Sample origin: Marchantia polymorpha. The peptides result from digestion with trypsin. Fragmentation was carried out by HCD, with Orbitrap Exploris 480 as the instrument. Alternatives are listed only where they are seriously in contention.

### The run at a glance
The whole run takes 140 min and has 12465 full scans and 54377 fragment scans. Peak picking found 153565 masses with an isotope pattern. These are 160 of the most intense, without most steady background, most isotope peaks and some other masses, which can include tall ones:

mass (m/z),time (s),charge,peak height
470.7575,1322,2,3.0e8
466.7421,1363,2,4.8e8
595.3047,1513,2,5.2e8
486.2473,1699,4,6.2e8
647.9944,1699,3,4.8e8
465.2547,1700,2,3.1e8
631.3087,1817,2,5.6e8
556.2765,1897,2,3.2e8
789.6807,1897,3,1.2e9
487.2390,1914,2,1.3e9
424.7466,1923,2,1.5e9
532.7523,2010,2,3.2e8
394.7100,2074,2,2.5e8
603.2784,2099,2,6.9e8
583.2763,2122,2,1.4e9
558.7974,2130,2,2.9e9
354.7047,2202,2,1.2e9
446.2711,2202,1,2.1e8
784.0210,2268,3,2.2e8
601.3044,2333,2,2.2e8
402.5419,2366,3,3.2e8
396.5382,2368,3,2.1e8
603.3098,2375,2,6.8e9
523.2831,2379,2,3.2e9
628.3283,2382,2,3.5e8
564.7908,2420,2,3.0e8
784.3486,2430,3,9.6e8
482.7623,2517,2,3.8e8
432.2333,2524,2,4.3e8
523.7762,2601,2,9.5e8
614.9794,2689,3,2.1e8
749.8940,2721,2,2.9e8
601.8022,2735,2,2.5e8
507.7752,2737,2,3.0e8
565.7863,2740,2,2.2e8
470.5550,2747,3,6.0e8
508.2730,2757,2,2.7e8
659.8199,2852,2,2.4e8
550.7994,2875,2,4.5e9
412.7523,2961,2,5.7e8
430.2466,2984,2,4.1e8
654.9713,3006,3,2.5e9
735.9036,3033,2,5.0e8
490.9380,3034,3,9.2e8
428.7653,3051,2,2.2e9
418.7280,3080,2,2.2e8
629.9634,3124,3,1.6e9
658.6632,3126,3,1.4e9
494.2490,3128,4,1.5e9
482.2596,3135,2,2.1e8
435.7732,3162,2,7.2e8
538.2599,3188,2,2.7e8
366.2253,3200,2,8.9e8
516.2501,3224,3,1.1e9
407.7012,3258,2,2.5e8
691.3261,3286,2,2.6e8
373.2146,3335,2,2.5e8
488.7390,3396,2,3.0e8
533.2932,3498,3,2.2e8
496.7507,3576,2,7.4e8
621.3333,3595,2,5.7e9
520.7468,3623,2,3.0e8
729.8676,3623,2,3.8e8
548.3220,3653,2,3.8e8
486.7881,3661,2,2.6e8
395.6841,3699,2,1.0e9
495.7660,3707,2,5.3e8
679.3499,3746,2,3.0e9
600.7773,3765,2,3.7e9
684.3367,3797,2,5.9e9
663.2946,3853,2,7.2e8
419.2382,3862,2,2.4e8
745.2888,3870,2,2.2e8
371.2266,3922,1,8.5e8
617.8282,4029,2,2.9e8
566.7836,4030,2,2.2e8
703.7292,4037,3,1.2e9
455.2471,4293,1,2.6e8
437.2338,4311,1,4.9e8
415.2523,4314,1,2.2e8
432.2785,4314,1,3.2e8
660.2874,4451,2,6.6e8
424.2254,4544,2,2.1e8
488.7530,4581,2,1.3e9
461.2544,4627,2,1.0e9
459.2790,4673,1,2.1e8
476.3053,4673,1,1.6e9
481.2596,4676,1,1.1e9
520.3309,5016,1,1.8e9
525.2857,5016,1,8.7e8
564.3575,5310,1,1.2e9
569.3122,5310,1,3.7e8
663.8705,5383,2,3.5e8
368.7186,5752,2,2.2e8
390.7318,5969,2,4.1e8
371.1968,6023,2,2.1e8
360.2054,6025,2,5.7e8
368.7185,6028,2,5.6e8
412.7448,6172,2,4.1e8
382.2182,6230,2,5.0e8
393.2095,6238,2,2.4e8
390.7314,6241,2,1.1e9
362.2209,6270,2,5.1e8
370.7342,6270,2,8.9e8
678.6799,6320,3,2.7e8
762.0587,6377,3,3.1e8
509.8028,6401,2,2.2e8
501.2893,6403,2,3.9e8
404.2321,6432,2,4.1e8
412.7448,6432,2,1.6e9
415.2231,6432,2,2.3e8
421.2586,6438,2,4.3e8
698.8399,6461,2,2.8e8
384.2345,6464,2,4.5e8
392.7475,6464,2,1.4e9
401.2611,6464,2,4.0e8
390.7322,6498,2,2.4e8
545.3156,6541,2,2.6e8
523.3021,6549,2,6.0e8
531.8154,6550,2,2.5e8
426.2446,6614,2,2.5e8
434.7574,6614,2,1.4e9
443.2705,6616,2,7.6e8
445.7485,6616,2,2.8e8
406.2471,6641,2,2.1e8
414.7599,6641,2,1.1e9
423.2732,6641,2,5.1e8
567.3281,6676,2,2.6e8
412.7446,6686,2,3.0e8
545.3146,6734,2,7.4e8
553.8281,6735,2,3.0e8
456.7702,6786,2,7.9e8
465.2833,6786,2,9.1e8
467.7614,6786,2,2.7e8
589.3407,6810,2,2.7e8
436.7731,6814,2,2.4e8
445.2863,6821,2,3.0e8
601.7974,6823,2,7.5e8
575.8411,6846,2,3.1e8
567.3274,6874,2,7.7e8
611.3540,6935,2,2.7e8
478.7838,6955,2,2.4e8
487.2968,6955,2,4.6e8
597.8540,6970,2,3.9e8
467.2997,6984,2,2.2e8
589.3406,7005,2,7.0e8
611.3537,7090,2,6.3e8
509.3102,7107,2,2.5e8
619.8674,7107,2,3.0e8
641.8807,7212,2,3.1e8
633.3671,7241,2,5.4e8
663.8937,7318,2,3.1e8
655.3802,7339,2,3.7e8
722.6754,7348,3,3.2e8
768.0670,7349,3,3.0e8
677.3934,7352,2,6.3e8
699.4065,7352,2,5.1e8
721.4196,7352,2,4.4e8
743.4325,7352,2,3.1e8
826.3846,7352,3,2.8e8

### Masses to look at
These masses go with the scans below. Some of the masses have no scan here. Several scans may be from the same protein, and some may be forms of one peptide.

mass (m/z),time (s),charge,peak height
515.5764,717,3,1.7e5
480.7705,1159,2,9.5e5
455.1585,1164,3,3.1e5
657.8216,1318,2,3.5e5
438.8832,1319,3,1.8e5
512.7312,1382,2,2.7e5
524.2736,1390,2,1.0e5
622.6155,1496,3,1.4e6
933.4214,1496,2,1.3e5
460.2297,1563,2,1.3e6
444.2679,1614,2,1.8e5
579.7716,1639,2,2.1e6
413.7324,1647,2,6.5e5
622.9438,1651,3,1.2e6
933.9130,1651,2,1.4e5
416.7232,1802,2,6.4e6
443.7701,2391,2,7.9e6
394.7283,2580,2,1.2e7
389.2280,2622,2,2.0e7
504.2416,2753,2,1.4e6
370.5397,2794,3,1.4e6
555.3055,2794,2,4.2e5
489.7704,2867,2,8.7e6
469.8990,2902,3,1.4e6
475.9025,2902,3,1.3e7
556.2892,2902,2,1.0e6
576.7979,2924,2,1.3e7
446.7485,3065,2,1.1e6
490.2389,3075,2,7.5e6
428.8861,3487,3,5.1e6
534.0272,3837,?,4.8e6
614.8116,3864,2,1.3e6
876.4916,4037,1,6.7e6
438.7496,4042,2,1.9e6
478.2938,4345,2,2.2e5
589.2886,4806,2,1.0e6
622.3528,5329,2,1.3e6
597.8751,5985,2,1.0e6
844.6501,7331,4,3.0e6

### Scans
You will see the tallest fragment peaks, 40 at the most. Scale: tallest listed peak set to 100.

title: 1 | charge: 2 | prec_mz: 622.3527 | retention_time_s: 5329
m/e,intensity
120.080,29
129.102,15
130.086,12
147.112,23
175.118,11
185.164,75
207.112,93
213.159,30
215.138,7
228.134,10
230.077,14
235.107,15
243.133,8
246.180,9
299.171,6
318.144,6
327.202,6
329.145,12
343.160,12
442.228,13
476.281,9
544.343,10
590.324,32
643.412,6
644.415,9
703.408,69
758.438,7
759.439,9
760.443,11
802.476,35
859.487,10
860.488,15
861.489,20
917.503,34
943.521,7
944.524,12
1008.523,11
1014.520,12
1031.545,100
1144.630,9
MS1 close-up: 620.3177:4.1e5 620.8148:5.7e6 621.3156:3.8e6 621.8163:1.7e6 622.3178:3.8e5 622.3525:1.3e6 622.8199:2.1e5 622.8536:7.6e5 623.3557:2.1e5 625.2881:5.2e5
Fragment assignments: {"1031.545": "y9", "185.164": "a2", "703.408": "y6", "802.476": "y7", "917.503": "y8", "590.324": "y5", "213.159": "b2", "230.077": "int ND", "442.228": "b4", "329.145": "int NDV", "1014.520": "y9-NH3", "343.160": "int LND", "175.118": "y1", "228.134": "int LN", "476.281": "y4", "1144.630": "y10", "215.138": "int LT", "327.202": "b3"}
Interpretation: VLNDVLNSLTR
Est. probability: 0.99
Alternative assignments: none
From: 1,3-beta-glucan synthase (Mp_4g17120, A0AAF6BAR3)

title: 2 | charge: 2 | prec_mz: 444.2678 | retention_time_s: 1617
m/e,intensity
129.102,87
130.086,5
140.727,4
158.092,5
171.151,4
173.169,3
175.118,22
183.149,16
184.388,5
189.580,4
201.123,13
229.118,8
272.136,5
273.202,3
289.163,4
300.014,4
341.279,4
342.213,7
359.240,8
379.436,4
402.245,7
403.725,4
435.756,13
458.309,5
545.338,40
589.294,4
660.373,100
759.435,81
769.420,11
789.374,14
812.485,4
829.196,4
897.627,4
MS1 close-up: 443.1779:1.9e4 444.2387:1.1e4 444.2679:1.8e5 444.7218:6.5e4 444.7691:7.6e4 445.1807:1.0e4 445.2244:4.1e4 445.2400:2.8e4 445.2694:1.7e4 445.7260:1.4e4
Fragment assignments: {"660.373": "y6", "759.435": "y7", "545.338": "y5", "175.118": "y1", "435.756": "p-NH3²⁺", "359.240": "y3", "342.213": "y3-NH3", "458.309": "y4", "158.092": "y1-NH3"}
Interpretation: KVDSVLAR
Est. probability: 0.99
Alternative assignments: none
From: 1,3-beta-glucan synthase (Mp_4g17120, A0AAF6BAR3)

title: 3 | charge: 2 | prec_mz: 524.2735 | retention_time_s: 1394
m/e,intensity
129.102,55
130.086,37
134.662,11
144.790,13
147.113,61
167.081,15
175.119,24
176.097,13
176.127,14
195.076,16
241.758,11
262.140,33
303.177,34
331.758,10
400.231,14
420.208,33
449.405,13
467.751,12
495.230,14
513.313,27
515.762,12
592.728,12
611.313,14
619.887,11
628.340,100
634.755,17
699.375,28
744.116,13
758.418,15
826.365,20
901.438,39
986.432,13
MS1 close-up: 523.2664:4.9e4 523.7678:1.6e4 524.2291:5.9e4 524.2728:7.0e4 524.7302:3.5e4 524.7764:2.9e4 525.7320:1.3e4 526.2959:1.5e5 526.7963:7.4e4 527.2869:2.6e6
Fragment assignments: {"628.340": "b6", "147.113": "y1", "129.102": "y1-H2O", "901.438": "b9", "130.086": "y1-NH3", "420.208": "y4", "262.140": "y2", "699.375": "b7", "513.313": "b5", "611.313": "b6-NH3", "400.231": "b4", "515.762": "p-NH3²⁺"}
Interpretation: RGSVLDASDK
Est. probability: 0.99
Alternative assignments: none
From: Histone-lysine N-methyltransferase ASHH2 (AXG93_1508s1100, A0A176W9Y0)

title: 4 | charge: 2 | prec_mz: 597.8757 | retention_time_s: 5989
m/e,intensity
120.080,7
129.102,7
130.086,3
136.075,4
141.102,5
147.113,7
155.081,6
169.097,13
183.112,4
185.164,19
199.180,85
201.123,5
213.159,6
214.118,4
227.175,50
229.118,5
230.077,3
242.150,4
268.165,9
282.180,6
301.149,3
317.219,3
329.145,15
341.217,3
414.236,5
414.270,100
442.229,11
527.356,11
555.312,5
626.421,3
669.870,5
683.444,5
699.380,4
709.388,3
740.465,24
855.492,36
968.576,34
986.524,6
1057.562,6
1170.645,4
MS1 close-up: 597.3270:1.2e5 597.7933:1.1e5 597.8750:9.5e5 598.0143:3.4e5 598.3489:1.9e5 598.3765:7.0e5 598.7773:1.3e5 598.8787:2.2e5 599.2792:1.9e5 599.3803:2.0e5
Fragment assignments: {"414.270": "y4", "199.180": "a2", "227.175": "b2", "855.492": "y9", "968.576": "y10", "740.465": "y8", "185.164": "int VI-CO", "329.145": "int DGGV", "527.356": "y5", "268.165": "int IPG", "147.113": "y1", "129.102": "y1-H2O", "213.159": "int VI", "155.081": "int PG", "683.444": "y7", "201.123": "int LD-CO", "229.118": "int LD", "214.118": "int GGV", "130.086": "y1-NH3", "317.219": "y3", "230.077": "int DGG", "626.421": "y6"}
Interpretation: LLLDGGVIPGIK
Est. probability: 0.99
Alternative assignments: none
From: Fructose-bisphosphate aldolase (MARPO_0031s0128, A0A2R6X7T8)

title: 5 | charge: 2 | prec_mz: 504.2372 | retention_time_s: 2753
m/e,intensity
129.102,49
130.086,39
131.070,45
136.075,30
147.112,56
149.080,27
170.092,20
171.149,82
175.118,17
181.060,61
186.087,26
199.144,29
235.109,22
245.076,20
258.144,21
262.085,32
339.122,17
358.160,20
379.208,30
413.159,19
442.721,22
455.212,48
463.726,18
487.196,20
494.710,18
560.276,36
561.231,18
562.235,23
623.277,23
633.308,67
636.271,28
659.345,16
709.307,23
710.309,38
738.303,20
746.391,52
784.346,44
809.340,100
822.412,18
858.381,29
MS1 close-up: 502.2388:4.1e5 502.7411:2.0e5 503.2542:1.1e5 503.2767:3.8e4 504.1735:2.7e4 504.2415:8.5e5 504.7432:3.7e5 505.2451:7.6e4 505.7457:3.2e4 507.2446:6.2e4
Fragment assignments: {"633.308": "y5", "147.112": "y1", "746.391": "y6", "129.102": "y1-H2O", "130.086": "y1-NH3", "262.085": "b2", "258.144": "y2-H2O", "358.160": "int IDE"}
Interpretation: NM(+15.99)IDELEK
Est. probability: 0.90
Alternative assignments: none
From: 1,3-beta-glucan synthase (Mp_4g17120, A0AAF6BAR3)

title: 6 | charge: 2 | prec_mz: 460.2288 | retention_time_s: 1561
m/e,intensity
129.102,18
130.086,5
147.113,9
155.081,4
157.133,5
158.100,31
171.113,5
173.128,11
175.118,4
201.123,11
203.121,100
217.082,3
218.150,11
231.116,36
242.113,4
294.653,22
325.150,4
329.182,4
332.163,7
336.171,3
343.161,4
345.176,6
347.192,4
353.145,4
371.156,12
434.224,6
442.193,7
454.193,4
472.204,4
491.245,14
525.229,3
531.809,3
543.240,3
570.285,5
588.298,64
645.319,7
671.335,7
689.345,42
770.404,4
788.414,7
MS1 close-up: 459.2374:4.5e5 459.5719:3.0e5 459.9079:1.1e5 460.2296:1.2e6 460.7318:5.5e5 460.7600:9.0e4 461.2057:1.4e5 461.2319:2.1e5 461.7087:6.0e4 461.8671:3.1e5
Fragment assignments: {"203.121": "a2", "588.298": "y6", "689.345": "y7", "231.116": "b2", "294.653": "y6²⁺", "129.102": "y1-H2O", "491.245": "y5", "371.156": "int PGSE", "218.150": "y2", "201.123": "y2-NH3", "147.113": "y1", "332.163": "b3", "788.414": "y8", "442.193": "int PGSEA", "671.335": "y7-H2O", "345.176": "y7²⁺", "434.224": "y4", "570.285": "y6-H2O", "130.086": "y1-NH3", "242.113": "int PGS", "329.182": "y3-H2O", "770.404": "y8-H2O", "155.081": "int PG", "343.161": "int TPGS", "347.192": "y3", "217.082": "int SE", "336.171": "y7-H2O²⁺"}
Interpretation: MVTPGSEAK
Est. probability: 0.99
Alternative assignments: none
From: Fructose-bisphosphate aldolase (MARPO_0031s0128, A0A2R6X7T8)

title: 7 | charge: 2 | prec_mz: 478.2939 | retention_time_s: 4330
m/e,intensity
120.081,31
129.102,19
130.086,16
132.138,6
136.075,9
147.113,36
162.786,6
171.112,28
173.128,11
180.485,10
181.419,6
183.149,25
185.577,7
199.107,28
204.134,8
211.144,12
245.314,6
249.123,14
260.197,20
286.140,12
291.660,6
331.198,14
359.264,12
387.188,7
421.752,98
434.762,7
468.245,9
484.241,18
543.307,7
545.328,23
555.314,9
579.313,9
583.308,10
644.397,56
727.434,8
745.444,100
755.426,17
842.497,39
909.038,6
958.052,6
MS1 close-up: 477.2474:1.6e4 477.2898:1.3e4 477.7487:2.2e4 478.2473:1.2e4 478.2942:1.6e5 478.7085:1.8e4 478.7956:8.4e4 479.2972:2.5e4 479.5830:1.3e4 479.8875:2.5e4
Fragment assignments: {"745.444": "y7", "421.752": "y8²⁺", "644.397": "y6", "842.497": "y8", "147.113": "y1", "171.112": "int PT-CO", "199.107": "int PT", "183.149": "a2", "545.328": "y5", "260.197": "y2", "129.102": "y1-H2O", "484.241": "int PTVGE", "130.086": "y1-NH3", "286.140": "int VGE", "211.144": "b2", "359.264": "y3", "583.308": "int PTVGEV", "579.313": "b6-H2O", "727.434": "y7-H2O", "387.188": "int TVGE"}
Interpretation: LPTVGEVLK
Est. probability: 0.99
Alternative assignments: none
From: ABC transporter domain-containing protein (AXG93_4888s1000, A0A176VIV4)

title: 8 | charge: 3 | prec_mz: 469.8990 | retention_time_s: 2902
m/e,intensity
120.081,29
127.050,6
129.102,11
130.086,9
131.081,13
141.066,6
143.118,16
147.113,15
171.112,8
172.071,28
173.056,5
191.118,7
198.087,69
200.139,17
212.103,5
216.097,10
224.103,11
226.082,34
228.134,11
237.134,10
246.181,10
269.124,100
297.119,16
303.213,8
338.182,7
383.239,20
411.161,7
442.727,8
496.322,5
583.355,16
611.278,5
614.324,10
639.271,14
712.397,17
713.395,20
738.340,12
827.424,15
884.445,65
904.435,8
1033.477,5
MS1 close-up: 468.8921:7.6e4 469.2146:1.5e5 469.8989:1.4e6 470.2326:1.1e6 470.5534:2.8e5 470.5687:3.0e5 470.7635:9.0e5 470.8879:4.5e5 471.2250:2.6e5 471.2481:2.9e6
Fragment assignments: {"269.124": "a4", "198.087": "a3", "884.445": "y8", "226.082": "b3", "383.239": "y3", "712.397": "y6", "143.118": "int GL-CO", "297.119": "b4", "583.355": "y5", "147.113": "y1", "827.424": "y7", "129.102": "y1-H2O", "228.134": "int GGL", "246.181": "y2", "237.134": "int HV", "130.086": "y1-NH3", "171.112": "int GL", "442.727": "y8²⁺", "338.182": "int SLH", "411.161": "b6", "127.050": "a2", "173.056": "int GD", "496.322": "y4"}
Interpretation: GD(-18.01)AAGGLGDESLHVK
Est. probability: 0.65
Alternative assignments: other (0.35)
From: Fructose-bisphosphate aldolase (MARPO_0031s0128, A0A2R6X7T8), if the peptide is right

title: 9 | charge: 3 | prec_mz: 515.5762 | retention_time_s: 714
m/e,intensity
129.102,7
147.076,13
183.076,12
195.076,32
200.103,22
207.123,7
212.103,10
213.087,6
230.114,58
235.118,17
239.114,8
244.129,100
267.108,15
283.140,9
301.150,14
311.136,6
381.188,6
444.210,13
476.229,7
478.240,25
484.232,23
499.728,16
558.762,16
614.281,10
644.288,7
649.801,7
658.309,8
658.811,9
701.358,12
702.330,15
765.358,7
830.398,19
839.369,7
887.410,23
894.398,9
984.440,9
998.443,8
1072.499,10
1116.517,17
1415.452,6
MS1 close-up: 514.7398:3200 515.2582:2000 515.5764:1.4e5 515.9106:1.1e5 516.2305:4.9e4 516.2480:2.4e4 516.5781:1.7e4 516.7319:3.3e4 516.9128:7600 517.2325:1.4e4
Fragment assignments: {"244.129": "y2", "230.114": "b2", "478.240": "y4", "887.410": "y8", "200.103": "int QA", "235.118": "int HP", "1116.517": "y10", "558.762": "y10²⁺", "499.728": "y9-NH3²⁺", "702.330": "y6", "301.150": "b3", "147.076": "y1", "444.210": "y8²⁺", "212.103": "b2-H2O", "614.281": "y11-NH3²⁺", "283.140": "b3-H2O", "658.309": "b6", "998.443": "y9-NH3", "649.801": "y12-NH3²⁺", "207.123": "int HP-CO", "381.188": "y3", "213.087": "b2-NH3"}
Interpretation: TQAQTQGQSHPHPQ
Est. probability: 0.99
Alternative assignments: none
From: RAF-like serine/threonine-protein kinase PRAF (PRAF, A0A2R6XIK6)

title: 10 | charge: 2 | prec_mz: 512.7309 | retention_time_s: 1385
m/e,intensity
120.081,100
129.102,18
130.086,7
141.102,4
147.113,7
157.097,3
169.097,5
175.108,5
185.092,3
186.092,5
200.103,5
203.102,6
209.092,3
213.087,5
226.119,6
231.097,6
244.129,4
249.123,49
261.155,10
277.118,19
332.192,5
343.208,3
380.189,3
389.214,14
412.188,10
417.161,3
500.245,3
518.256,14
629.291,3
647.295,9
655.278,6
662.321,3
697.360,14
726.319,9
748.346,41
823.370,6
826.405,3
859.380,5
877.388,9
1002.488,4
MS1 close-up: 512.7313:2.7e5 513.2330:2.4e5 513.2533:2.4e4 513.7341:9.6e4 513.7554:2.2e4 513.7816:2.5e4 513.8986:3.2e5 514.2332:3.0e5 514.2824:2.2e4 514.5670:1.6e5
Fragment assignments: {"120.081": "immonium F", "249.123": "a2", "748.346": "y7", "277.118": "b2", "129.102": "y1-H2O", "518.256": "y5", "389.214": "y4", "261.155": "y2", "647.295": "y6", "877.388": "y8", "130.086": "y1-NH3", "147.113": "y1", "203.102": "int ET-CO", "231.097": "int ET", "859.380": "y8-H2O", "213.087": "int ET-H2O", "332.192": "y3", "244.129": "y2-NH3", "629.291": "y6-H2O", "500.245": "y5-H2O", "417.161": "int TEEG"}
Interpretation: FETEEGANK
Est. probability: 0.99
Alternative assignments: none
From: Uncharacterized protein (AXG93_4831s1400, A0A176W8N4)

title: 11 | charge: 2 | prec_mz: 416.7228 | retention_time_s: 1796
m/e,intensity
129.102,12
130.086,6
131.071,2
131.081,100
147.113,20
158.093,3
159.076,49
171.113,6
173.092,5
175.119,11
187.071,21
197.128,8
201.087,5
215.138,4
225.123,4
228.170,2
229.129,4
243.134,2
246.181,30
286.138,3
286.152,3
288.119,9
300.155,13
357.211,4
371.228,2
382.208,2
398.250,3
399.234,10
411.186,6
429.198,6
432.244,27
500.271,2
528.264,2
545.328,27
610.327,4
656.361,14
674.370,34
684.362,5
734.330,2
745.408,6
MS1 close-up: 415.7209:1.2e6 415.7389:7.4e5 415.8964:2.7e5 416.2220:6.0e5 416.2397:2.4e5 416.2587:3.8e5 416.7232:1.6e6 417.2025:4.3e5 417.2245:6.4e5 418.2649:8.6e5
Fragment assignments: {"131.081": "a2", "159.076": "b2", "674.370": "y6", "246.181": "y2", "545.328": "y5", "432.244": "y4", "187.071": "int GE", "147.113": "y1", "656.361": "y6-H2O", "300.155": "int ELG", "129.102": "y1-H2O", "288.119": "b3", "429.198": "int ELGE", "171.113": "int LG", "745.408": "y7", "130.086": "y1-NH3", "173.092": "int AE-CO", "201.087": "int AE", "215.138": "int EL-CO", "225.123": "int EL-H2O", "357.211": "y3-H2O", "286.138": "int GEV", "243.134": "int EL", "228.170": "y2-H2O"}
Interpretation: SAELGEVK
Est. probability: 0.95
Alternative assignments: none
From: Uncharacterized protein (AXG93_4831s1400, A0A176W8N4)

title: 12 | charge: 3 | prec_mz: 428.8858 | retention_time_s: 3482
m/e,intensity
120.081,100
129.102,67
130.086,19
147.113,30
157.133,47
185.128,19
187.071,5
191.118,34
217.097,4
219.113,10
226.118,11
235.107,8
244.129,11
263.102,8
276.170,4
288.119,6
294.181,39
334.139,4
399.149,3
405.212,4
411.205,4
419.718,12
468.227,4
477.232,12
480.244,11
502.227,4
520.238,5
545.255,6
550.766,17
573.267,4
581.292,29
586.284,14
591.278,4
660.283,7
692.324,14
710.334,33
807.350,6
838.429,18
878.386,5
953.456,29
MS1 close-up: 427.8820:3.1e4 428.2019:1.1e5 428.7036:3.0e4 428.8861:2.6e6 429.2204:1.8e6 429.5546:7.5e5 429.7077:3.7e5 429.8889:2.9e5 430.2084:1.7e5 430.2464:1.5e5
Fragment assignments: {"120.081": "immonium F", "129.102": "y1-H2O", "157.133": "a2", "294.181": "y2", "191.118": "int AF-CO", "710.334": "y6", "147.113": "y1", "953.456": "y8", "581.292": "y5", "130.086": "y1-NH3", "185.128": "b2", "838.429": "y7", "550.766": "y9²⁺", "586.284": "y10²⁺", "692.324": "y6-H2O", "477.232": "y8²⁺", "419.718": "y7²⁺", "244.129": "int DK", "480.244": "y4", "219.113": "int AF", "263.102": "int FD", "235.107": "int FD-CO", "288.119": "int ETG", "520.238": "int FDKE", "187.071": "int GE", "334.139": "int AFD", "411.205": "y7-NH3²⁺", "276.170": "y2-H2O", "405.212": "y3-H2O", "468.227": "y8-H2O²⁺"}
Interpretation: LAFDKETGEFK
Est. probability: 0.99
Alternative assignments: none
From: Uncharacterized protein (AXG93_4831s1400, A0A176W8N4)

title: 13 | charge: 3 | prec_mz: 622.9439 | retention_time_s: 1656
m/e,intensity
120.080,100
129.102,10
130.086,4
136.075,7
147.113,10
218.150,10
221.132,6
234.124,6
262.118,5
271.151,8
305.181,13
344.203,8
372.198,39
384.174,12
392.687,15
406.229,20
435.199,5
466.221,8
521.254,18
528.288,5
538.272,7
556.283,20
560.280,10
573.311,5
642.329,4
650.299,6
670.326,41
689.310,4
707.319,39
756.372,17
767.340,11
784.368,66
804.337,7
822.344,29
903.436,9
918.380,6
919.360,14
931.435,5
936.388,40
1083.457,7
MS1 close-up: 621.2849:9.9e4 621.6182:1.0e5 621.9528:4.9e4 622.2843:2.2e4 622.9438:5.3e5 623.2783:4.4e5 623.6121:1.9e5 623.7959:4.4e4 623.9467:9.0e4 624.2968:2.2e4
Fragment assignments: {"120.080": "immonium F", "784.368": "b7", "670.326": "b6", "936.388": "y9", "372.198": "b3", "707.319": "y7", "822.344": "y8", "406.229": "y4", "556.283": "b5", "521.254": "y5", "756.372": "a7", "392.687": "b7²⁺", "919.360": "y9-NH3", "305.181": "y3", "384.174": "b7-NH3²⁺", "767.340": "b7-NH3", "129.102": "y1-H2O", "218.150": "y2", "147.113": "y1", "903.436": "a8", "466.221": "b8²⁺", "271.151": "b2", "344.203": "a3", "538.272": "b5-H2O", "804.337": "y8-H2O", "1083.457": "y10", "234.124": "int NF-CO", "918.380": "y9-H2O", "650.299": "y6", "528.288": "a5", "262.118": "int NF", "931.435": "b8", "130.086": "y1-NH3", "689.310": "y7-H2O", "642.329": "a6"}
Interpretation: RNTPSNNFNN(+0.98)GEDTSAK
Est. probability: 0.99
Alternative assignments: none
From: Uncharacterized protein (AXG93_4831s1400, A0A176W8N4)

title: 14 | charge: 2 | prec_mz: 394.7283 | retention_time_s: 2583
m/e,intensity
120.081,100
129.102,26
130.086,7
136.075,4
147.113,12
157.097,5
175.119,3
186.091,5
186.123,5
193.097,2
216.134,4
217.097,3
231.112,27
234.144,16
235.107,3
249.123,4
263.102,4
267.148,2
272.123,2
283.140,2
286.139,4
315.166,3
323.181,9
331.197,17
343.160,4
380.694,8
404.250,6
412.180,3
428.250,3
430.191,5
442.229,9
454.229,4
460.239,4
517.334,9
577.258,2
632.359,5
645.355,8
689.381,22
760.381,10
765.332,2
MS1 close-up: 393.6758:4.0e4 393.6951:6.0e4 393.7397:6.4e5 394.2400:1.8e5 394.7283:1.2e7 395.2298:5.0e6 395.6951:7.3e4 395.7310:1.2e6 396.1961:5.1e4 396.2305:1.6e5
Fragment assignments: {"129.102": "a2", "689.381": "y7", "234.144": "y2", "147.113": "y1", "517.334": "y5", "442.229": "b5", "130.086": "y1-NH3", "404.250": "y4", "632.359": "y6", "157.097": "b2", "343.160": "int GDLG", "216.134": "y2-H2O", "286.139": "int GDL", "272.123": "b3"}
Interpretation: VGDLGLSK
Est. probability: 0.80
Alternative assignments: VGDLGISK (0.20)
From: RAF-like serine/threonine-protein kinase PRAF (PRAF, A0A2R6XIK6)
Probable co-eluting peptide: EFFDGKEPSK (3+), giving y3 331.197, y4 460.239, y6 645.355, y7 760.381

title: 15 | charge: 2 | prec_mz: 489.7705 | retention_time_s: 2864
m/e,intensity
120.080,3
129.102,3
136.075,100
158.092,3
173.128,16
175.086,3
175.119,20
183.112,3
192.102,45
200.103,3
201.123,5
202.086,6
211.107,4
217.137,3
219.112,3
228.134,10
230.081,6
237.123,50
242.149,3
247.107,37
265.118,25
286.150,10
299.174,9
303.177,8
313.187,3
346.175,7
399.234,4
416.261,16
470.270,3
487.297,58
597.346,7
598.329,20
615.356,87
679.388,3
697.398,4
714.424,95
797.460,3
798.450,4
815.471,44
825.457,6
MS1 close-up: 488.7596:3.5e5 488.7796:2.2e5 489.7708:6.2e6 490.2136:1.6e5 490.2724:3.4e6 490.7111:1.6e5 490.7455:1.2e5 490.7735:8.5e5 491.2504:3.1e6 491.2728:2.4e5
Fragment assignments: {"136.075": "immonium Y", "714.424": "y6", "615.356": "y5", "487.297": "y4", "237.123": "a2", "815.471": "y7", "247.107": "b2-H2O", "265.118": "b2", "598.329": "y5-NH3", "175.119": "y1", "173.128": "int TV-CO", "416.261": "y3", "286.150": "y2-NH3", "228.134": "int VQ", "303.177": "y2", "346.175": "b3-H2O", "201.123": "int TV", "697.398": "y6-NH3", "399.234": "y3-NH3", "798.450": "y7-NH3", "797.460": "y7-H2O", "470.270": "y4-NH3", "313.187": "int QAL", "158.092": "y1-NH3", "183.112": "int TV-H2O", "242.149": "int LQ", "200.103": "int QA"}
Interpretation: YTVQALQR
Est. probability: 0.99
Alternative assignments: none
From: Fructose-bisphosphate aldolase (MARPO_0031s0128, A0A2R6X7T8)

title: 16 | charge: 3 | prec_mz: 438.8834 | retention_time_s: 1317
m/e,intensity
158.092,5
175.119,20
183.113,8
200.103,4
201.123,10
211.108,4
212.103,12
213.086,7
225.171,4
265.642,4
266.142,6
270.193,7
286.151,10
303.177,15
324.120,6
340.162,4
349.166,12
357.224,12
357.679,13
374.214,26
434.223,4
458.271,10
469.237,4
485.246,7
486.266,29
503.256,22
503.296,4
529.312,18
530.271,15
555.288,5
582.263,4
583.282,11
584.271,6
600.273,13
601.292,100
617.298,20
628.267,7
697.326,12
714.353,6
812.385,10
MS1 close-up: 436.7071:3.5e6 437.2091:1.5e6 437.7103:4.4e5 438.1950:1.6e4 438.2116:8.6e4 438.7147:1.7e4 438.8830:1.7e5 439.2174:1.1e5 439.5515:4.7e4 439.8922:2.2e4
Fragment assignments: {"601.292": "b5", "486.266": "b4", "374.214": "y3", "503.256": "y4", "617.298": "y5", "175.119": "y1", "303.177": "y2", "357.679": "y6²⁺", "600.273": "y5-NH3", "697.326": "y6-NH3", "357.224": "b3", "212.103": "int PN", "349.166": "y6-NH3²⁺", "583.282": "b5-H2O", "458.271": "a4", "201.123": "int LS", "286.151": "y2-NH3", "812.385": "b7", "183.113": "int LS-H2O", "213.086": "int DP", "270.193": "b2", "485.246": "y4-H2O", "584.271": "b5-NH3", "714.353": "y6", "158.092": "y1-NH3", "200.103": "int AQ", "469.237": "b4-NH3"}
Interpretation: RLSEDPNEAQR
Est. probability: 0.99
Alternative assignments: none
From: 1,3-beta-glucan synthase (Mp_4g17120, A0AAF6BAR3)

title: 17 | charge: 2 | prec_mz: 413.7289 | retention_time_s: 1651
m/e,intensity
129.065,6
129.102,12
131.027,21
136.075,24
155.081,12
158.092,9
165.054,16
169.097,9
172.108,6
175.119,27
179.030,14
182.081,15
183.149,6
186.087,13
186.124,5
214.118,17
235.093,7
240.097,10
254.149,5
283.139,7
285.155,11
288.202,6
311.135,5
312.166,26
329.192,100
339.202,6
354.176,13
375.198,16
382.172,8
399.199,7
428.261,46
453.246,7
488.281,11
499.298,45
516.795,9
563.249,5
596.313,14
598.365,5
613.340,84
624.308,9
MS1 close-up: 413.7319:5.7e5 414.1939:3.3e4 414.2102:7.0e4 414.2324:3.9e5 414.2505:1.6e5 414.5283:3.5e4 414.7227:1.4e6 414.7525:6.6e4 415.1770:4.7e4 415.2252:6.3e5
Fragment assignments: {"329.192": "y3", "613.340": "y6", "428.261": "y4", "499.298": "y5", "175.119": "y1", "312.166": "y3-NH3", "214.118": "b3", "596.313": "y6-NH3", "186.087": "int NA", "155.081": "int PG", "285.155": "int VNA", "158.092": "y1-NH3", "382.172": "b5-NH3", "399.199": "b5", "186.124": "a3", "311.135": "b4-NH3", "254.149": "int VPG"}
Interpretation: GGVNAVPGR
Est. probability: 0.99
Alternative assignments: none
From: 1,3-beta-glucan synthase (Mp_4g17120, A0AAF6BAR3)

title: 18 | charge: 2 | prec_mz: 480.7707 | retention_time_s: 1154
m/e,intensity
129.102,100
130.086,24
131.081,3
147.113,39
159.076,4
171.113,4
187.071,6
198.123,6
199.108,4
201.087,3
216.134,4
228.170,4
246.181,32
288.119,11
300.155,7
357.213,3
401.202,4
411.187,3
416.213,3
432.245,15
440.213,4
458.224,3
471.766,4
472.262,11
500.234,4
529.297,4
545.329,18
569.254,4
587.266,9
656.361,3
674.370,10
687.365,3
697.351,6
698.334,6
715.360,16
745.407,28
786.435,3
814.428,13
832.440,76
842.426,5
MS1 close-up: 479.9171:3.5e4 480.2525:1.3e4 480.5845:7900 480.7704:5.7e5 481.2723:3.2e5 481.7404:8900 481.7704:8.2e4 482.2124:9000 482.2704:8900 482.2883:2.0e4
Against scan 11, this peptide measures about 128.10 Da heavier. Shared peaks include scan 11's y1, y2, y4, y5, y6 and y7. Moved by the same mass: that scan's b3 to 416.213 (b4 here).
Fragment assignments: {"129.102": "y1-H2O", "832.440": "y8", "147.113": "y1", "246.181": "y2", "745.407": "y7", "130.086": "y1-NH3", "545.329": "y5", "715.360": "b7", "432.245": "y4", "814.428": "b8", "288.119": "int SAE", "472.262": "p-NH3²⁺", "674.370": "y6", "300.155": "int ELG", "198.123": "b2-H2O", "187.071": "int GE", "698.334": "b7-NH3", "697.351": "b7-H2O", "199.108": "b2-NH3", "159.076": "int SA", "216.134": "b2", "171.113": "int LG", "471.766": "p-H2O²⁺", "529.297": "b5", "228.170": "y2-H2O", "401.202": "int SAEL", "687.365": "a7", "201.087": "int AE", "786.435": "a8", "656.361": "y6-H2O", "416.213": "b4", "131.081": "int SA-CO", "357.213": "y3-H2O"}
Interpretation: KSAELGEVK
Est. probability: 0.99
Alternative assignments: none
From: Uncharacterized protein (AXG93_4831s1400, A0A176W8N4)

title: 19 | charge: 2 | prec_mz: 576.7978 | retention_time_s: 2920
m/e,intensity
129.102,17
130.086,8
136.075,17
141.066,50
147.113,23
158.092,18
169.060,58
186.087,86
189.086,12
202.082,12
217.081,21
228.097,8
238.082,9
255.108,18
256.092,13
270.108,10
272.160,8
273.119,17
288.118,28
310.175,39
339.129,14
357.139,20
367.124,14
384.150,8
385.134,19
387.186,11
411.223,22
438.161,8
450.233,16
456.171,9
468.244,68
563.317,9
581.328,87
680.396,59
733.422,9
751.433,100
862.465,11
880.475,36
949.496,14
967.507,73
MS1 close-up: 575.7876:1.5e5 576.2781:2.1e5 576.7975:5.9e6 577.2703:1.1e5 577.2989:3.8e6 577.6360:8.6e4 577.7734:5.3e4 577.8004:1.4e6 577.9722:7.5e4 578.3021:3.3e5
Fragment assignments: {"751.433": "y7", "581.328": "y5", "186.087": "b2", "967.507": "y9", "468.244": "y4", "680.396": "y6", "169.060": "b2-NH3", "310.175": "y2", "880.475": "y8", "288.118": "int SEA", "147.113": "y1", "411.223": "y3", "217.081": "int SE", "385.134": "b4-NH3", "255.108": "b3-H2O", "158.092": "a2", "273.119": "b3", "129.102": "y1-H2O", "136.075": "immonium Y", "450.233": "y4-H2O", "949.496": "y9-H2O", "256.092": "b3-NH3", "202.082": "int NS", "189.086": "int SE-CO", "387.186": "int SEAV", "862.465": "y8-H2O", "270.108": "int SEA-H2O", "563.317": "y5-H2O", "456.171": "b5-NH3", "733.422": "y7-H2O", "130.086": "y1-NH3", "384.150": "b4-H2O", "272.160": "int LGT"}
Interpretation: ANSEAVLGTYK
Est. probability: 0.99
Alternative assignments: none
From: Fructose-bisphosphate aldolase (MARPO_0031s0128, A0A2R6X7T8)

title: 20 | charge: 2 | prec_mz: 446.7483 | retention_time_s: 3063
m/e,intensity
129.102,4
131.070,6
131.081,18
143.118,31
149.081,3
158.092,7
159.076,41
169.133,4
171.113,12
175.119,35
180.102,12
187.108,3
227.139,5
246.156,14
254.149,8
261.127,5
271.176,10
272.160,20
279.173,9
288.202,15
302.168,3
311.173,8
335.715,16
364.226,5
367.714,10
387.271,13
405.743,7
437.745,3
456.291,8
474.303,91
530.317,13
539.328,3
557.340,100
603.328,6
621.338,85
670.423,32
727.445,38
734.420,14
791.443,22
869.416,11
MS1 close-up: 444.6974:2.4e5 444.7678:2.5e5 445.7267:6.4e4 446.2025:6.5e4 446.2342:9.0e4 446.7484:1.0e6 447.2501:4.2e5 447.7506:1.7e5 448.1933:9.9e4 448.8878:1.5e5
Fragment assignments: {"557.340": "y5-CH4SO", "474.303": "y4", "621.338": "y5", "159.076": "b2", "727.445": "y7-CH4SO", "175.119": "y1", "670.423": "y6-CH4SO", "143.118": "int GL-CO", "791.443": "y7", "272.160": "b3", "131.081": "a2", "335.715": "y6-CH4SO²⁺", "288.202": "y2", "734.420": "y6", "387.271": "y3", "171.113": "int GL", "367.714": "y6²⁺", "271.176": "y2-NH3", "279.173": "y5-CH4SO²⁺", "311.173": "y5²⁺", "456.291": "y4-H2O", "254.149": "b3-H2O", "158.092": "y1-NH3", "603.328": "y5-H2O", "261.127": "int LM(+15.99)", "437.745": "p-H2O²⁺", "187.108": "int SV", "302.168": "y5-H2O²⁺"}
Interpretation: TGLM(+15.99)SVIR
Est. probability: 0.99
Alternative assignments: none
From: 1,3-beta-glucan synthase (Mp_4g17120, A0AAF6BAR3)

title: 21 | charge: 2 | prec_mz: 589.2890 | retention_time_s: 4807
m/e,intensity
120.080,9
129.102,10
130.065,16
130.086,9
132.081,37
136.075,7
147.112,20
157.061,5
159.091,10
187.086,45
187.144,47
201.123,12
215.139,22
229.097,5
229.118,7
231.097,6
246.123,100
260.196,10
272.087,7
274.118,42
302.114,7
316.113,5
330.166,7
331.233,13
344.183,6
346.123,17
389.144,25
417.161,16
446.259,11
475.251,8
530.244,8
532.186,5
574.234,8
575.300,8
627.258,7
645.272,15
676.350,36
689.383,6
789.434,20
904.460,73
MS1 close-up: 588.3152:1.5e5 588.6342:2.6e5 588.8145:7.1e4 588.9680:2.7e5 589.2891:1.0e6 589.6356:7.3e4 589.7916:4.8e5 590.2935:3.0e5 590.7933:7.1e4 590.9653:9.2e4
Fragment assignments: {"246.123": "a2", "904.460": "y8", "187.144": "int IT-CO", "274.118": "b2", "676.350": "y6", "389.144": "b3", "215.139": "int IT", "789.434": "y7", "147.112": "y1", "346.123": "int TED", "417.161": "int TEDA", "331.233": "y3", "201.123": "int DI-CO", "446.259": "y4", "159.091": "immonium W", "260.196": "y2", "129.102": "y1-H2O", "130.086": "y1-NH3", "575.300": "y5", "229.118": "int DI", "330.166": "y6-NH3²⁺", "302.114": "int WD", "231.097": "int TE", "344.183": "int ITE", "316.113": "int EDA"}
Interpretation: SWDITEDAIK
Est. probability: 0.99
Alternative assignments: none
From: Uncharacterized protein (AXG93_4831s1400, A0A176W8N4)

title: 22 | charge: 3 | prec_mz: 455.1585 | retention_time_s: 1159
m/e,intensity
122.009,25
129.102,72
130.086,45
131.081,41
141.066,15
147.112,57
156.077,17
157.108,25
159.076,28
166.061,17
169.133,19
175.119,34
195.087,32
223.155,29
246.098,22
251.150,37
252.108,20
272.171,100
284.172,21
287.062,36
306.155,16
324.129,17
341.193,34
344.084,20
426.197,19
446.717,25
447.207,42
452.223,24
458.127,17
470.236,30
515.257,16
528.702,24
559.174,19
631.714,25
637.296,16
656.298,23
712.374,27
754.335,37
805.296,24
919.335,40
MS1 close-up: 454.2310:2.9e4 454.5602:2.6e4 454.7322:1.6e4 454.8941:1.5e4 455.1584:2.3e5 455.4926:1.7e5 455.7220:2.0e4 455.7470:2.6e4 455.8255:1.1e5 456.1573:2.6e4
Fragment assignments: {"129.102": "y1-H2O", "147.112": "y1", "130.086": "y1-NH3", "131.081": "a2", "919.335": "y8", "341.193": "y3", "470.236": "y4", "159.076": "b2", "631.714": "y11²⁺", "452.223": "y4-H2O", "805.296": "y7", "528.702": "y9²⁺", "656.298": "y6", "284.172": "y2", "344.084": "int GC(+45.99)H", "559.174": "b5", "458.127": "int GC(+45.99)HN", "324.129": "int EGH", "141.066": "b2-H2O"}
Interpretation: TGC(+45.99)HNC(+45.99)GEEGHK
Est. probability: 0.99
Alternative assignments: none
From: Uncharacterized protein (AXG93_4831s1400, A0A176W8N4)

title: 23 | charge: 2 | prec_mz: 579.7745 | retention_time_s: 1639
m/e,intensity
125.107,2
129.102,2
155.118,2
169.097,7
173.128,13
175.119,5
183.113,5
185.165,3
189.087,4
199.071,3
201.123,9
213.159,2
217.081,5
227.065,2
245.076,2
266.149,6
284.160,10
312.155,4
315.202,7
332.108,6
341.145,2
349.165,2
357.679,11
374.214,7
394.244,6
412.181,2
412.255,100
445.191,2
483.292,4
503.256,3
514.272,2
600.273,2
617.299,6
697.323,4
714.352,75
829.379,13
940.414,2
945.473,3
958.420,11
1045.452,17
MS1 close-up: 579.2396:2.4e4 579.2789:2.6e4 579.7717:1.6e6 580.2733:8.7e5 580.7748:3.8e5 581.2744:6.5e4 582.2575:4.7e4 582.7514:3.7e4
Compared with scan 16, the neutral mass is about 156.09 Da lighter. The peaks in common include scan 16's y1, y3, y4, y5, y6 and y6²⁺. Moved by the same mass: scan 16's b5 to 445.191 (b4 here).
Fragment assignments: {"714.352": "y6", "1045.452": "y9", "173.128": "a2", "829.379": "y7", "357.679": "y6²⁺", "958.420": "y8", "201.123": "b2", "374.214": "y3", "332.108": "int SED", "617.299": "y5", "217.081": "int SE", "175.119": "y1", "183.113": "b2-H2O", "312.155": "b3-H2O", "189.087": "int SE-CO", "697.323": "y6-NH3", "199.071": "int SE-H2O", "503.256": "y4", "445.191": "b4", "940.414": "y8-H2O", "227.065": "int ED-H2O", "245.076": "int ED", "349.165": "y6-NH3²⁺", "341.145": "int PNE", "600.273": "y5-NH3", "412.181": "int PNEA"}
Interpretation: LSEDPNEAQR
Est. probability: 0.99
Alternative assignments: none
From: 1,3-beta-glucan synthase (Mp_4g17120, A0AAF6BAR3)

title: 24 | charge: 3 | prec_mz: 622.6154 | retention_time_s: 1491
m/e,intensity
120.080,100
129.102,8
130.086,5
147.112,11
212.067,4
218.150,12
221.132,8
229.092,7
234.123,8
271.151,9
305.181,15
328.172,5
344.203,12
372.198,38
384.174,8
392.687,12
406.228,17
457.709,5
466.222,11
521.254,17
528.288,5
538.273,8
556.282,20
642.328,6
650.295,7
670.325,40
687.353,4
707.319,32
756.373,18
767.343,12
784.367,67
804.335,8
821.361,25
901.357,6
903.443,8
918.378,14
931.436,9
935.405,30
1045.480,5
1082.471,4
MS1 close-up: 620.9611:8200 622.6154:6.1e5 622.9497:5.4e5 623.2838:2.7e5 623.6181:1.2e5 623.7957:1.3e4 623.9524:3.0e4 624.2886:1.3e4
Against scan 13, the neutral mass is about 0.99 Da lighter. The peaks in common include scan 13's b8²⁺, y1, y2, y3, y4, y5, y6 and y7. Moved by the same mass: that scan's y8 to 821.361, y9 to 935.405, y10 to 1082.471.
Fragment assignments: {"120.080": "immonium F", "784.367": "b7", "670.325": "b6", "372.198": "b3", "707.319": "y7", "935.405": "y9", "821.361": "y8", "556.282": "b5", "756.373": "a7", "521.254": "y5", "406.228": "y4", "305.181": "y3", "918.378": "y9-NH3", "392.687": "b7²⁺", "344.203": "a3", "767.343": "b7-NH3", "218.150": "y2", "147.112": "y1", "466.222": "b8²⁺", "271.151": "b2", "931.436": "b8", "903.443": "a8", "129.102": "y1-H2O", "384.174": "b7-NH3²⁺", "538.273": "b5-H2O", "804.335": "y8-NH3", "229.092": "int NN", "650.295": "y6", "642.328": "a6", "1045.480": "b9", "130.086": "y1-NH3", "457.709": "b8-NH3²⁺", "528.288": "a5", "1082.471": "y10"}
Interpretation: RNTPSNNFNNGEDTSAK
Est. probability: 0.99
Alternative assignments: none
From: Uncharacterized protein (AXG93_4831s1400, A0A176W8N4)

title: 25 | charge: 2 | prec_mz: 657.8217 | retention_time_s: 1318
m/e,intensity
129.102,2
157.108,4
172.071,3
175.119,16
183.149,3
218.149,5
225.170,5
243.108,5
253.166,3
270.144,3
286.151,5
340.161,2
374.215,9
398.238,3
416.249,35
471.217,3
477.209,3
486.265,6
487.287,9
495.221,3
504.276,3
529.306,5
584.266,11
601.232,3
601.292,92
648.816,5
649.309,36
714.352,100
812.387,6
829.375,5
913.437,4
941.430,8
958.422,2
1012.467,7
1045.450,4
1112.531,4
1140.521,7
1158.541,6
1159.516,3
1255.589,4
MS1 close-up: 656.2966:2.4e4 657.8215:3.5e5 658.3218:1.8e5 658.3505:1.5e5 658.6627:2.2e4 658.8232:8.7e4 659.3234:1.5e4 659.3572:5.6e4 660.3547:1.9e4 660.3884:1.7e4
The same neutral mass as scan 16, in a different charge state and at about the same time. Recurring here: that scan's b4, b5, b7, y1, y3 and y6.
Fragment assignments: {"714.352": "y6", "601.292": "b5", "649.309": "p-NH3²⁺", "175.119": "y1", "584.266": "b5-NH3", "374.215": "y3", "941.430": "b8", "1012.467": "b9", "1140.521": "b10", "812.387": "b7", "486.265": "b4", "1158.541": "y10", "648.816": "p-H2O²⁺", "829.375": "y7", "286.151": "y2-NH3", "913.437": "a8", "157.108": "y1-H2O", "1045.450": "y9", "1112.531": "a10", "471.217": "b8²⁺", "253.166": "b2-NH3", "958.422": "y8"}
Interpretation: RLSEDPNEAQR
Est. probability: 0.99
Alternative assignments: none
From: 1,3-beta-glucan synthase (Mp_4g17120, A0AAF6BAR3)

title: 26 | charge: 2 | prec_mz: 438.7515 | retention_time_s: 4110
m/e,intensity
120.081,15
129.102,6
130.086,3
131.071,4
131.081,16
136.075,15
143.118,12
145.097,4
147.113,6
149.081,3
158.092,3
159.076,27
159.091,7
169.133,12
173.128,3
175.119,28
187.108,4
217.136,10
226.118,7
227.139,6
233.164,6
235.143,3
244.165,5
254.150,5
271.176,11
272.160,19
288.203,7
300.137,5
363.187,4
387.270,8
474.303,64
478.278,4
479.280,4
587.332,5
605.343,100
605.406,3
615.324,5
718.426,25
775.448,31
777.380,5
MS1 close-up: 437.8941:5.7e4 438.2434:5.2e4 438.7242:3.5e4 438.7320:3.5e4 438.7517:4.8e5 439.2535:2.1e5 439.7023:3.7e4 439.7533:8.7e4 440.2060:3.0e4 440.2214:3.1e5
Compared with scan 20, the neutral mass is about 15.99 Da lighter. Shared peaks include that scan's b2, b3, y1, y2, y3 and y4. Shifted by that mass: scan 20's y5 to 605.343, y6 to 718.426, y7 to 775.448.
Fragment assignments: {"605.343": "y5", "474.303": "y4", "775.448": "y7", "175.119": "y1", "159.076": "b2", "718.426": "y6", "272.160": "b3", "131.081": "a2", "271.176": "y2-NH3", "387.270": "y3", "288.203": "y2", "587.332": "y5-H2O", "244.165": "a3", "254.150": "b3-H2O", "187.108": "int SV", "158.092": "y1-NH3"}
Interpretation: TGLMSVIR
Est. probability: 0.99
Alternative assignments: none
From: 1,3-beta-glucan synthase (Mp_4g17120, A0AAF6BAR3)

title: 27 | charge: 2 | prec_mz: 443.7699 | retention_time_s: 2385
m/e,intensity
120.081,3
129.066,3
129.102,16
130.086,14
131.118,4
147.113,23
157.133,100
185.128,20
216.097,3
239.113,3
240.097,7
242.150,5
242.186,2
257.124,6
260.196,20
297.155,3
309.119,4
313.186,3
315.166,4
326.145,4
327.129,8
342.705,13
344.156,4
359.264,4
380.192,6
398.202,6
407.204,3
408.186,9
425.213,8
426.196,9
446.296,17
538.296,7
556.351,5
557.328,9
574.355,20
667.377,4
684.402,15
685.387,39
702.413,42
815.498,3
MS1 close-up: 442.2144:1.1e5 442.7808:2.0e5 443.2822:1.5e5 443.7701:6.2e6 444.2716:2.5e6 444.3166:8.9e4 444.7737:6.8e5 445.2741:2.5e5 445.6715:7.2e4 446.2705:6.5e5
Fragment assignments: {"157.133": "a2", "702.413": "y6", "685.387": "y6-NH3", "147.113": "y1", "574.355": "y5", "185.128": "b2", "260.196": "y2", "446.296": "y4", "129.102": "y1-H2O", "684.402": "y6-H2O", "130.086": "y1-NH3", "342.705": "y6-H2O²⁺", "557.328": "y5-NH3", "257.124": "int QQ", "242.150": "int LQ", "326.145": "int QQS-H2O", "359.264": "y3", "315.166": "int QSV", "344.156": "int QQS", "815.498": "y7", "297.155": "int QSV-H2O", "216.097": "int QS", "313.186": "b3", "242.186": "y2-H2O"}
Interpretation: ALQQSVLK
Est. probability: 0.99
Alternative assignments: none
From: Fructose-bisphosphate aldolase (MARPO_0031s0128, A0A2R6X7T8)

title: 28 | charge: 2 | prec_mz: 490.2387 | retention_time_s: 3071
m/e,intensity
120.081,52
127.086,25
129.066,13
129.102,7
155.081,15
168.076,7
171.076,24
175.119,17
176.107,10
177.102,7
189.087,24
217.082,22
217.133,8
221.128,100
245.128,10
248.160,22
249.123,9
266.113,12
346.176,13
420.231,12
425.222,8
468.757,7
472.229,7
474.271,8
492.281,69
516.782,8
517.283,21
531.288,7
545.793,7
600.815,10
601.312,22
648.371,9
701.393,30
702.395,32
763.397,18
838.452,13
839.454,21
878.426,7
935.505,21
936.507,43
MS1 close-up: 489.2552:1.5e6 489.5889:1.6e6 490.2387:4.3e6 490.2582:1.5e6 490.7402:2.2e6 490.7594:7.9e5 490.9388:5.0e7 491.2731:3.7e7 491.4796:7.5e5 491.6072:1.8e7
Fragment assignments: {"492.281": "y4", "120.081": "immonium F", "189.087": "a2", "248.160": "y2", "217.082": "b2", "763.397": "y7", "346.176": "int PFT", "648.371": "y6", "474.271": "y4-H2O", "878.426": "y8", "129.102": "y1-H2O"}
Interpretation: TDDGVPFTK
Est. probability: 0.99
Alternative assignments: none
From: Fructose-bisphosphate aldolase (MARPO_0031s0128, A0A2R6X7T8)
Probable co-eluting peptide: TFQGPPHGIQVER (3+), giving y1 175.119, b2 249.123, y4 531.288, y6 701.393, y7 838.452, y8 935.505

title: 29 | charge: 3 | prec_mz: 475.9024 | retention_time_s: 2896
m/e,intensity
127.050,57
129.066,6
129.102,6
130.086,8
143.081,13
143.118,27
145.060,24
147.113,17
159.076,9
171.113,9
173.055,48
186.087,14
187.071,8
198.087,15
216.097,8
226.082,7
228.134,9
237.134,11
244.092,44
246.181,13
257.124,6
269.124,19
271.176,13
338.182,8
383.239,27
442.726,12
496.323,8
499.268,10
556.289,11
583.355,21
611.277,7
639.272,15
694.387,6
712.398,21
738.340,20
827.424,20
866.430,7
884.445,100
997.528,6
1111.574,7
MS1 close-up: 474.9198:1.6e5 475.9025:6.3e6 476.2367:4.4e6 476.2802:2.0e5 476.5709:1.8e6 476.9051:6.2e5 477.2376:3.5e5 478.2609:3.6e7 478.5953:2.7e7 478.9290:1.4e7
Fragment assignments: {"884.445": "y8", "173.055": "b2", "244.092": "b3", "383.239": "y3", "143.118": "int GL-CO", "145.060": "a2", "583.355": "y5", "712.398": "y6", "827.424": "y7", "147.113": "y1", "186.087": "int AGG", "143.081": "int AA", "246.181": "y2", "442.726": "y8²⁺", "237.134": "int HV", "556.289": "y11²⁺", "499.268": "y9²⁺", "228.134": "int GGL", "159.076": "int DA-CO", "171.113": "int GL", "187.071": "int DA", "130.086": "y1-NH3", "496.323": "y4", "216.097": "a3", "338.182": "int SLH", "226.082": "b3-H2O", "866.430": "y8-H2O", "1111.574": "y11", "129.066": "int AG", "129.102": "y1-H2O", "694.387": "y6-H2O", "257.124": "int AAGG", "997.528": "y9"}
Interpretation: GDAAGGLGDESLHVK
Est. probability: 0.99
Alternative assignments: none
From: Fructose-bisphosphate aldolase (MARPO_0031s0128, A0A2R6X7T8)

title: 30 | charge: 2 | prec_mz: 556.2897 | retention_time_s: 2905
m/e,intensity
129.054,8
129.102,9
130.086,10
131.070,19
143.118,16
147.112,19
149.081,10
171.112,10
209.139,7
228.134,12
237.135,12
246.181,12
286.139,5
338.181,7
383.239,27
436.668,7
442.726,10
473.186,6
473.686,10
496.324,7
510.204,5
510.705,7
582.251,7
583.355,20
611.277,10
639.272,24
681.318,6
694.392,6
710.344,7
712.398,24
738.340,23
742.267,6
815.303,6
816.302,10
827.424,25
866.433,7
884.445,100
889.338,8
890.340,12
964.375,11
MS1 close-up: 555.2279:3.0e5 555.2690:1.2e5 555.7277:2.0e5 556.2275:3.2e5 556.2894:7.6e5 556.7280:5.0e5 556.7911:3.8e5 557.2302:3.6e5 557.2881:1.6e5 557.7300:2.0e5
Compared with scan 29, the neutral mass is about 314.12 Da lighter. The two peak together, so the shorter may have broken off the longer in the ion source. Shared peaks include scan 29's y2, y3, y4, y5, y6, y7, y8 and y8²⁺.
Fragment assignments: {"884.445": "y8", "383.239": "y3", "827.424": "y7", "712.398": "y6", "583.355": "y5", "147.112": "y1", "143.118": "int GL-CO", "228.134": "b3", "246.181": "y2", "237.135": "int HV", "442.726": "y8²⁺", "171.112": "int GL", "130.086": "y1-NH3", "129.102": "y1-H2O", "496.324": "y4", "338.181": "int SLH", "209.139": "int HV-CO", "866.433": "y8-H2O", "694.392": "y6-H2O", "286.139": "int LGD"}
Interpretation: GGLGDESLHVK
Est. probability: 0.99
Alternative assignments: none
From: Fructose-bisphosphate aldolase (MARPO_0031s0128, A0A2R6X7T8)

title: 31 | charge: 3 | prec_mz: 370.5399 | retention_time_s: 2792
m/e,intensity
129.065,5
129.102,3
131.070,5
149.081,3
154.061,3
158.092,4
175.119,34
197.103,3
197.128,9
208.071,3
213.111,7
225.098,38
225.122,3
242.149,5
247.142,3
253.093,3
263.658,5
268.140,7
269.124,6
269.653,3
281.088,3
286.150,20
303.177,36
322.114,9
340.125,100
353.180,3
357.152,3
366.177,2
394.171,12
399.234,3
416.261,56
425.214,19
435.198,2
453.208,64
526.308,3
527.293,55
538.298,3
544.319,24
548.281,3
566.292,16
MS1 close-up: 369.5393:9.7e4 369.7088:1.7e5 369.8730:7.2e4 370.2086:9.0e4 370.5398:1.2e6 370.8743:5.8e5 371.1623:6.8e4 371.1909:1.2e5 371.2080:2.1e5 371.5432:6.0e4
Fragment assignments: {"340.125": "b3", "453.208": "b4", "416.261": "y3", "527.293": "y4-NH3", "225.098": "b2", "303.177": "y2", "175.119": "y1", "544.319": "y4", "286.150": "y2-NH3", "425.214": "a4", "566.292": "b5", "322.114": "b3-H2O", "242.149": "int LQ", "158.092": "y1-NH3", "197.103": "a2", "253.093": "int HD", "538.298": "a5", "548.281": "b5-H2O", "526.308": "y4-H2O", "399.234": "y3-NH3", "366.177": "int HDI", "435.198": "b4-H2O"}
Interpretation: SHDILQIQR
Est. probability: 0.99
Alternative assignments: none
From: 1,3-beta-glucan synthase (Mp_4g17120, A0AAF6BAR3)

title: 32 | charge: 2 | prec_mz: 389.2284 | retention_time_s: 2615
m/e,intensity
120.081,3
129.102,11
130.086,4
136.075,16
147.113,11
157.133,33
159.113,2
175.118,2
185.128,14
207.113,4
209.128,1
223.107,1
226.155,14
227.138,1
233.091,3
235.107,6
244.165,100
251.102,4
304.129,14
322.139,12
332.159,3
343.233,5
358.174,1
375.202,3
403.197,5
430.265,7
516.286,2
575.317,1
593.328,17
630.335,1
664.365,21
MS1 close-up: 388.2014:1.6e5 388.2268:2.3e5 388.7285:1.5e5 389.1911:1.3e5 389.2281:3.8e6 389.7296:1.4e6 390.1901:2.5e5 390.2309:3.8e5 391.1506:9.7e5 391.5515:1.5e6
Fragment assignments: {"244.165": "y2", "157.133": "a2", "664.365": "y6", "593.328": "y5", "136.075": "immonium Y", "304.129": "int AYS-H2O", "185.128": "b2", "226.155": "y2-H2O", "322.139": "int AYS", "129.102": "y1-H2O", "147.113": "y1", "430.265": "y4", "235.107": "int AY", "343.233": "y3", "130.086": "y1-NH3", "251.102": "int YS", "207.113": "int AY-CO", "233.091": "int YS-H2O", "516.286": "b5-H2O", "227.138": "y2-NH3", "575.317": "y5-H2O", "223.107": "int YS-CO"}
Interpretation: IAYSVPK
Est. probability: 0.99
Alternative assignments: none
From: Uncharacterized protein (AXG93_4831s1400, A0A176W8N4)

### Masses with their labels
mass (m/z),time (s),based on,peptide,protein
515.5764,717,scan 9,TQAQTQGQSHPHPQ,PRAF
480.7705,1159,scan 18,KSAELGEVK,Uncharacterized protein (A0A176W8N4)
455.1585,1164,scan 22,TGC(+45.99)HNC(+45.99)GEEGHK,Uncharacterized protein (A0A176W8N4)
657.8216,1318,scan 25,RLSEDPNEAQR,"1,3-beta-glucan synthase (A0AAF6BAR3)"
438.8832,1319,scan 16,RLSEDPNEAQR,"1,3-beta-glucan synthase (A0AAF6BAR3)"
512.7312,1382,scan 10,FETEEGANK,Uncharacterized protein (A0A176W8N4)
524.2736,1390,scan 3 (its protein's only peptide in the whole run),RGSVLDASDK,Histone-lysine N-methyltransferase ASHH2 (A0A176W9Y0) (rests on one peptide)
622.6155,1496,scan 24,RNTPSNNFNNGEDTSAK,Uncharacterized protein (A0A176W8N4)
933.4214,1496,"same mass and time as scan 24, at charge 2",RNTPSNNFNNGEDTSAK,Uncharacterized protein (A0A176W8N4)
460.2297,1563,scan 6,MVTPGSEAK,Fructose-bisphosphate aldolase (A0A2R6X7T8)
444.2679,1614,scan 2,KVDSVLAR,"1,3-beta-glucan synthase (A0AAF6BAR3)"
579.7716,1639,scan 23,LSEDPNEAQR,"1,3-beta-glucan synthase (A0AAF6BAR3)"
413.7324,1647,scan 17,GGVNAVPGR,"1,3-beta-glucan synthase (A0AAF6BAR3)"
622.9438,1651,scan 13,RNTPSNNFNN(+0.98)GEDTSAK,Uncharacterized protein (A0A176W8N4)
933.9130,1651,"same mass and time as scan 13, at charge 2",RNTPSNNFNN(+0.98)GEDTSAK,Uncharacterized protein (A0A176W8N4)
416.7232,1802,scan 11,SAELGEVK,Uncharacterized protein (A0A176W8N4)
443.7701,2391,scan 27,ALQQSVLK,Fructose-bisphosphate aldolase (A0A2R6X7T8)
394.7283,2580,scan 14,VGDLGLSK (I or L uncertain),PRAF
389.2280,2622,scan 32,IAYSVPK,Uncharacterized protein (A0A176W8N4)
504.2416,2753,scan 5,NM(+15.99)IDELEK,"1,3-beta-glucan synthase (A0AAF6BAR3)"
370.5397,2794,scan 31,SHDILQIQR,"1,3-beta-glucan synthase (A0AAF6BAR3)"
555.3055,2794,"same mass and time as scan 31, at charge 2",SHDILQIQR,"1,3-beta-glucan synthase (A0AAF6BAR3)"
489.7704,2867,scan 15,YTVQALQR,Fructose-bisphosphate aldolase (A0A2R6X7T8)
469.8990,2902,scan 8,GD(-18.01)AAGGLGDESLHVK (uncertain),"Fructose-bisphosphate aldolase (A0A2R6X7T8), if the peptide is right"
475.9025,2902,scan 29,GDAAGGLGDESLHVK,Fructose-bisphosphate aldolase (A0A2R6X7T8)
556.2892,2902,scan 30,GGLGDESLHVK,Fructose-bisphosphate aldolase (A0A2R6X7T8)
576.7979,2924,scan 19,ANSEAVLGTYK,Fructose-bisphosphate aldolase (A0A2R6X7T8)
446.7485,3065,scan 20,TGLM(+15.99)SVIR,"1,3-beta-glucan synthase (A0AAF6BAR3)"
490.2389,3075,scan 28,TDDGVPFTK,Fructose-bisphosphate aldolase (A0A2R6X7T8)
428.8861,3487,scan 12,LAFDKETGEFK,Uncharacterized protein (A0A176W8N4)
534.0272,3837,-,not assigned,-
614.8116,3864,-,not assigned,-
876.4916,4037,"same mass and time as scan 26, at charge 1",TGLMSVIR,"1,3-beta-glucan synthase (A0AAF6BAR3)"
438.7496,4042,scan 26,TGLMSVIR,"1,3-beta-glucan synthase (A0AAF6BAR3)"
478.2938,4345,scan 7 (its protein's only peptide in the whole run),LPTVGEVLK,ABC transporter domain-containing protein (A0A176VIV4) (rests on one peptide)
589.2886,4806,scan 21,SWDITEDAIK,Uncharacterized protein (A0A176W8N4)
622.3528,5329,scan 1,VLNDVLNSLTR,"1,3-beta-glucan synthase (A0AAF6BAR3)"
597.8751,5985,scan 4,LLLDGGVIPGIK,Fructose-bisphosphate aldolase (A0A2R6X7T8)
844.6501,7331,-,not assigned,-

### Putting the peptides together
- Scans 1, 2, 5, 16, 17, 20, 23, 25, 26 and 31: 8 peptides of 1,3-beta-glucan synthase (Mp_4g17120, A0AAF6BAR3). These scans cover residues 103-110, 124-132, 141-148, 156-166, 180-190, 481-489 and 954-961 of its 1930 residues.
- Scans 4, 6, 15, 19, 27, 28, 29 and 30: 8 peptides of Fructose-bisphosphate aldolase (MARPO_0031s0128, A0A2R6X7T8). These scans cover residues 83-103, 228-236, 246-253, 299-306 and 328-353 of its 357 residues. Scan 8 may belong here too.
- Scans 9 and 14: 2 peptides of RAF-like serine/threonine-protein kinase PRAF (PRAF, A0A2R6XIK6). These scans cover residues 1538-1545 and 1663-1676 of its 1680 residues.
- Scans 10, 11, 12, 13, 18, 21, 22, 24 and 32: 8 peptides of Uncharacterized protein (AXG93_4831s1400, A0A176W8N4). These scans cover residues 292-300, 326-334, 348-357, 374-384, 415-438 and 441-452 of its 477 residues.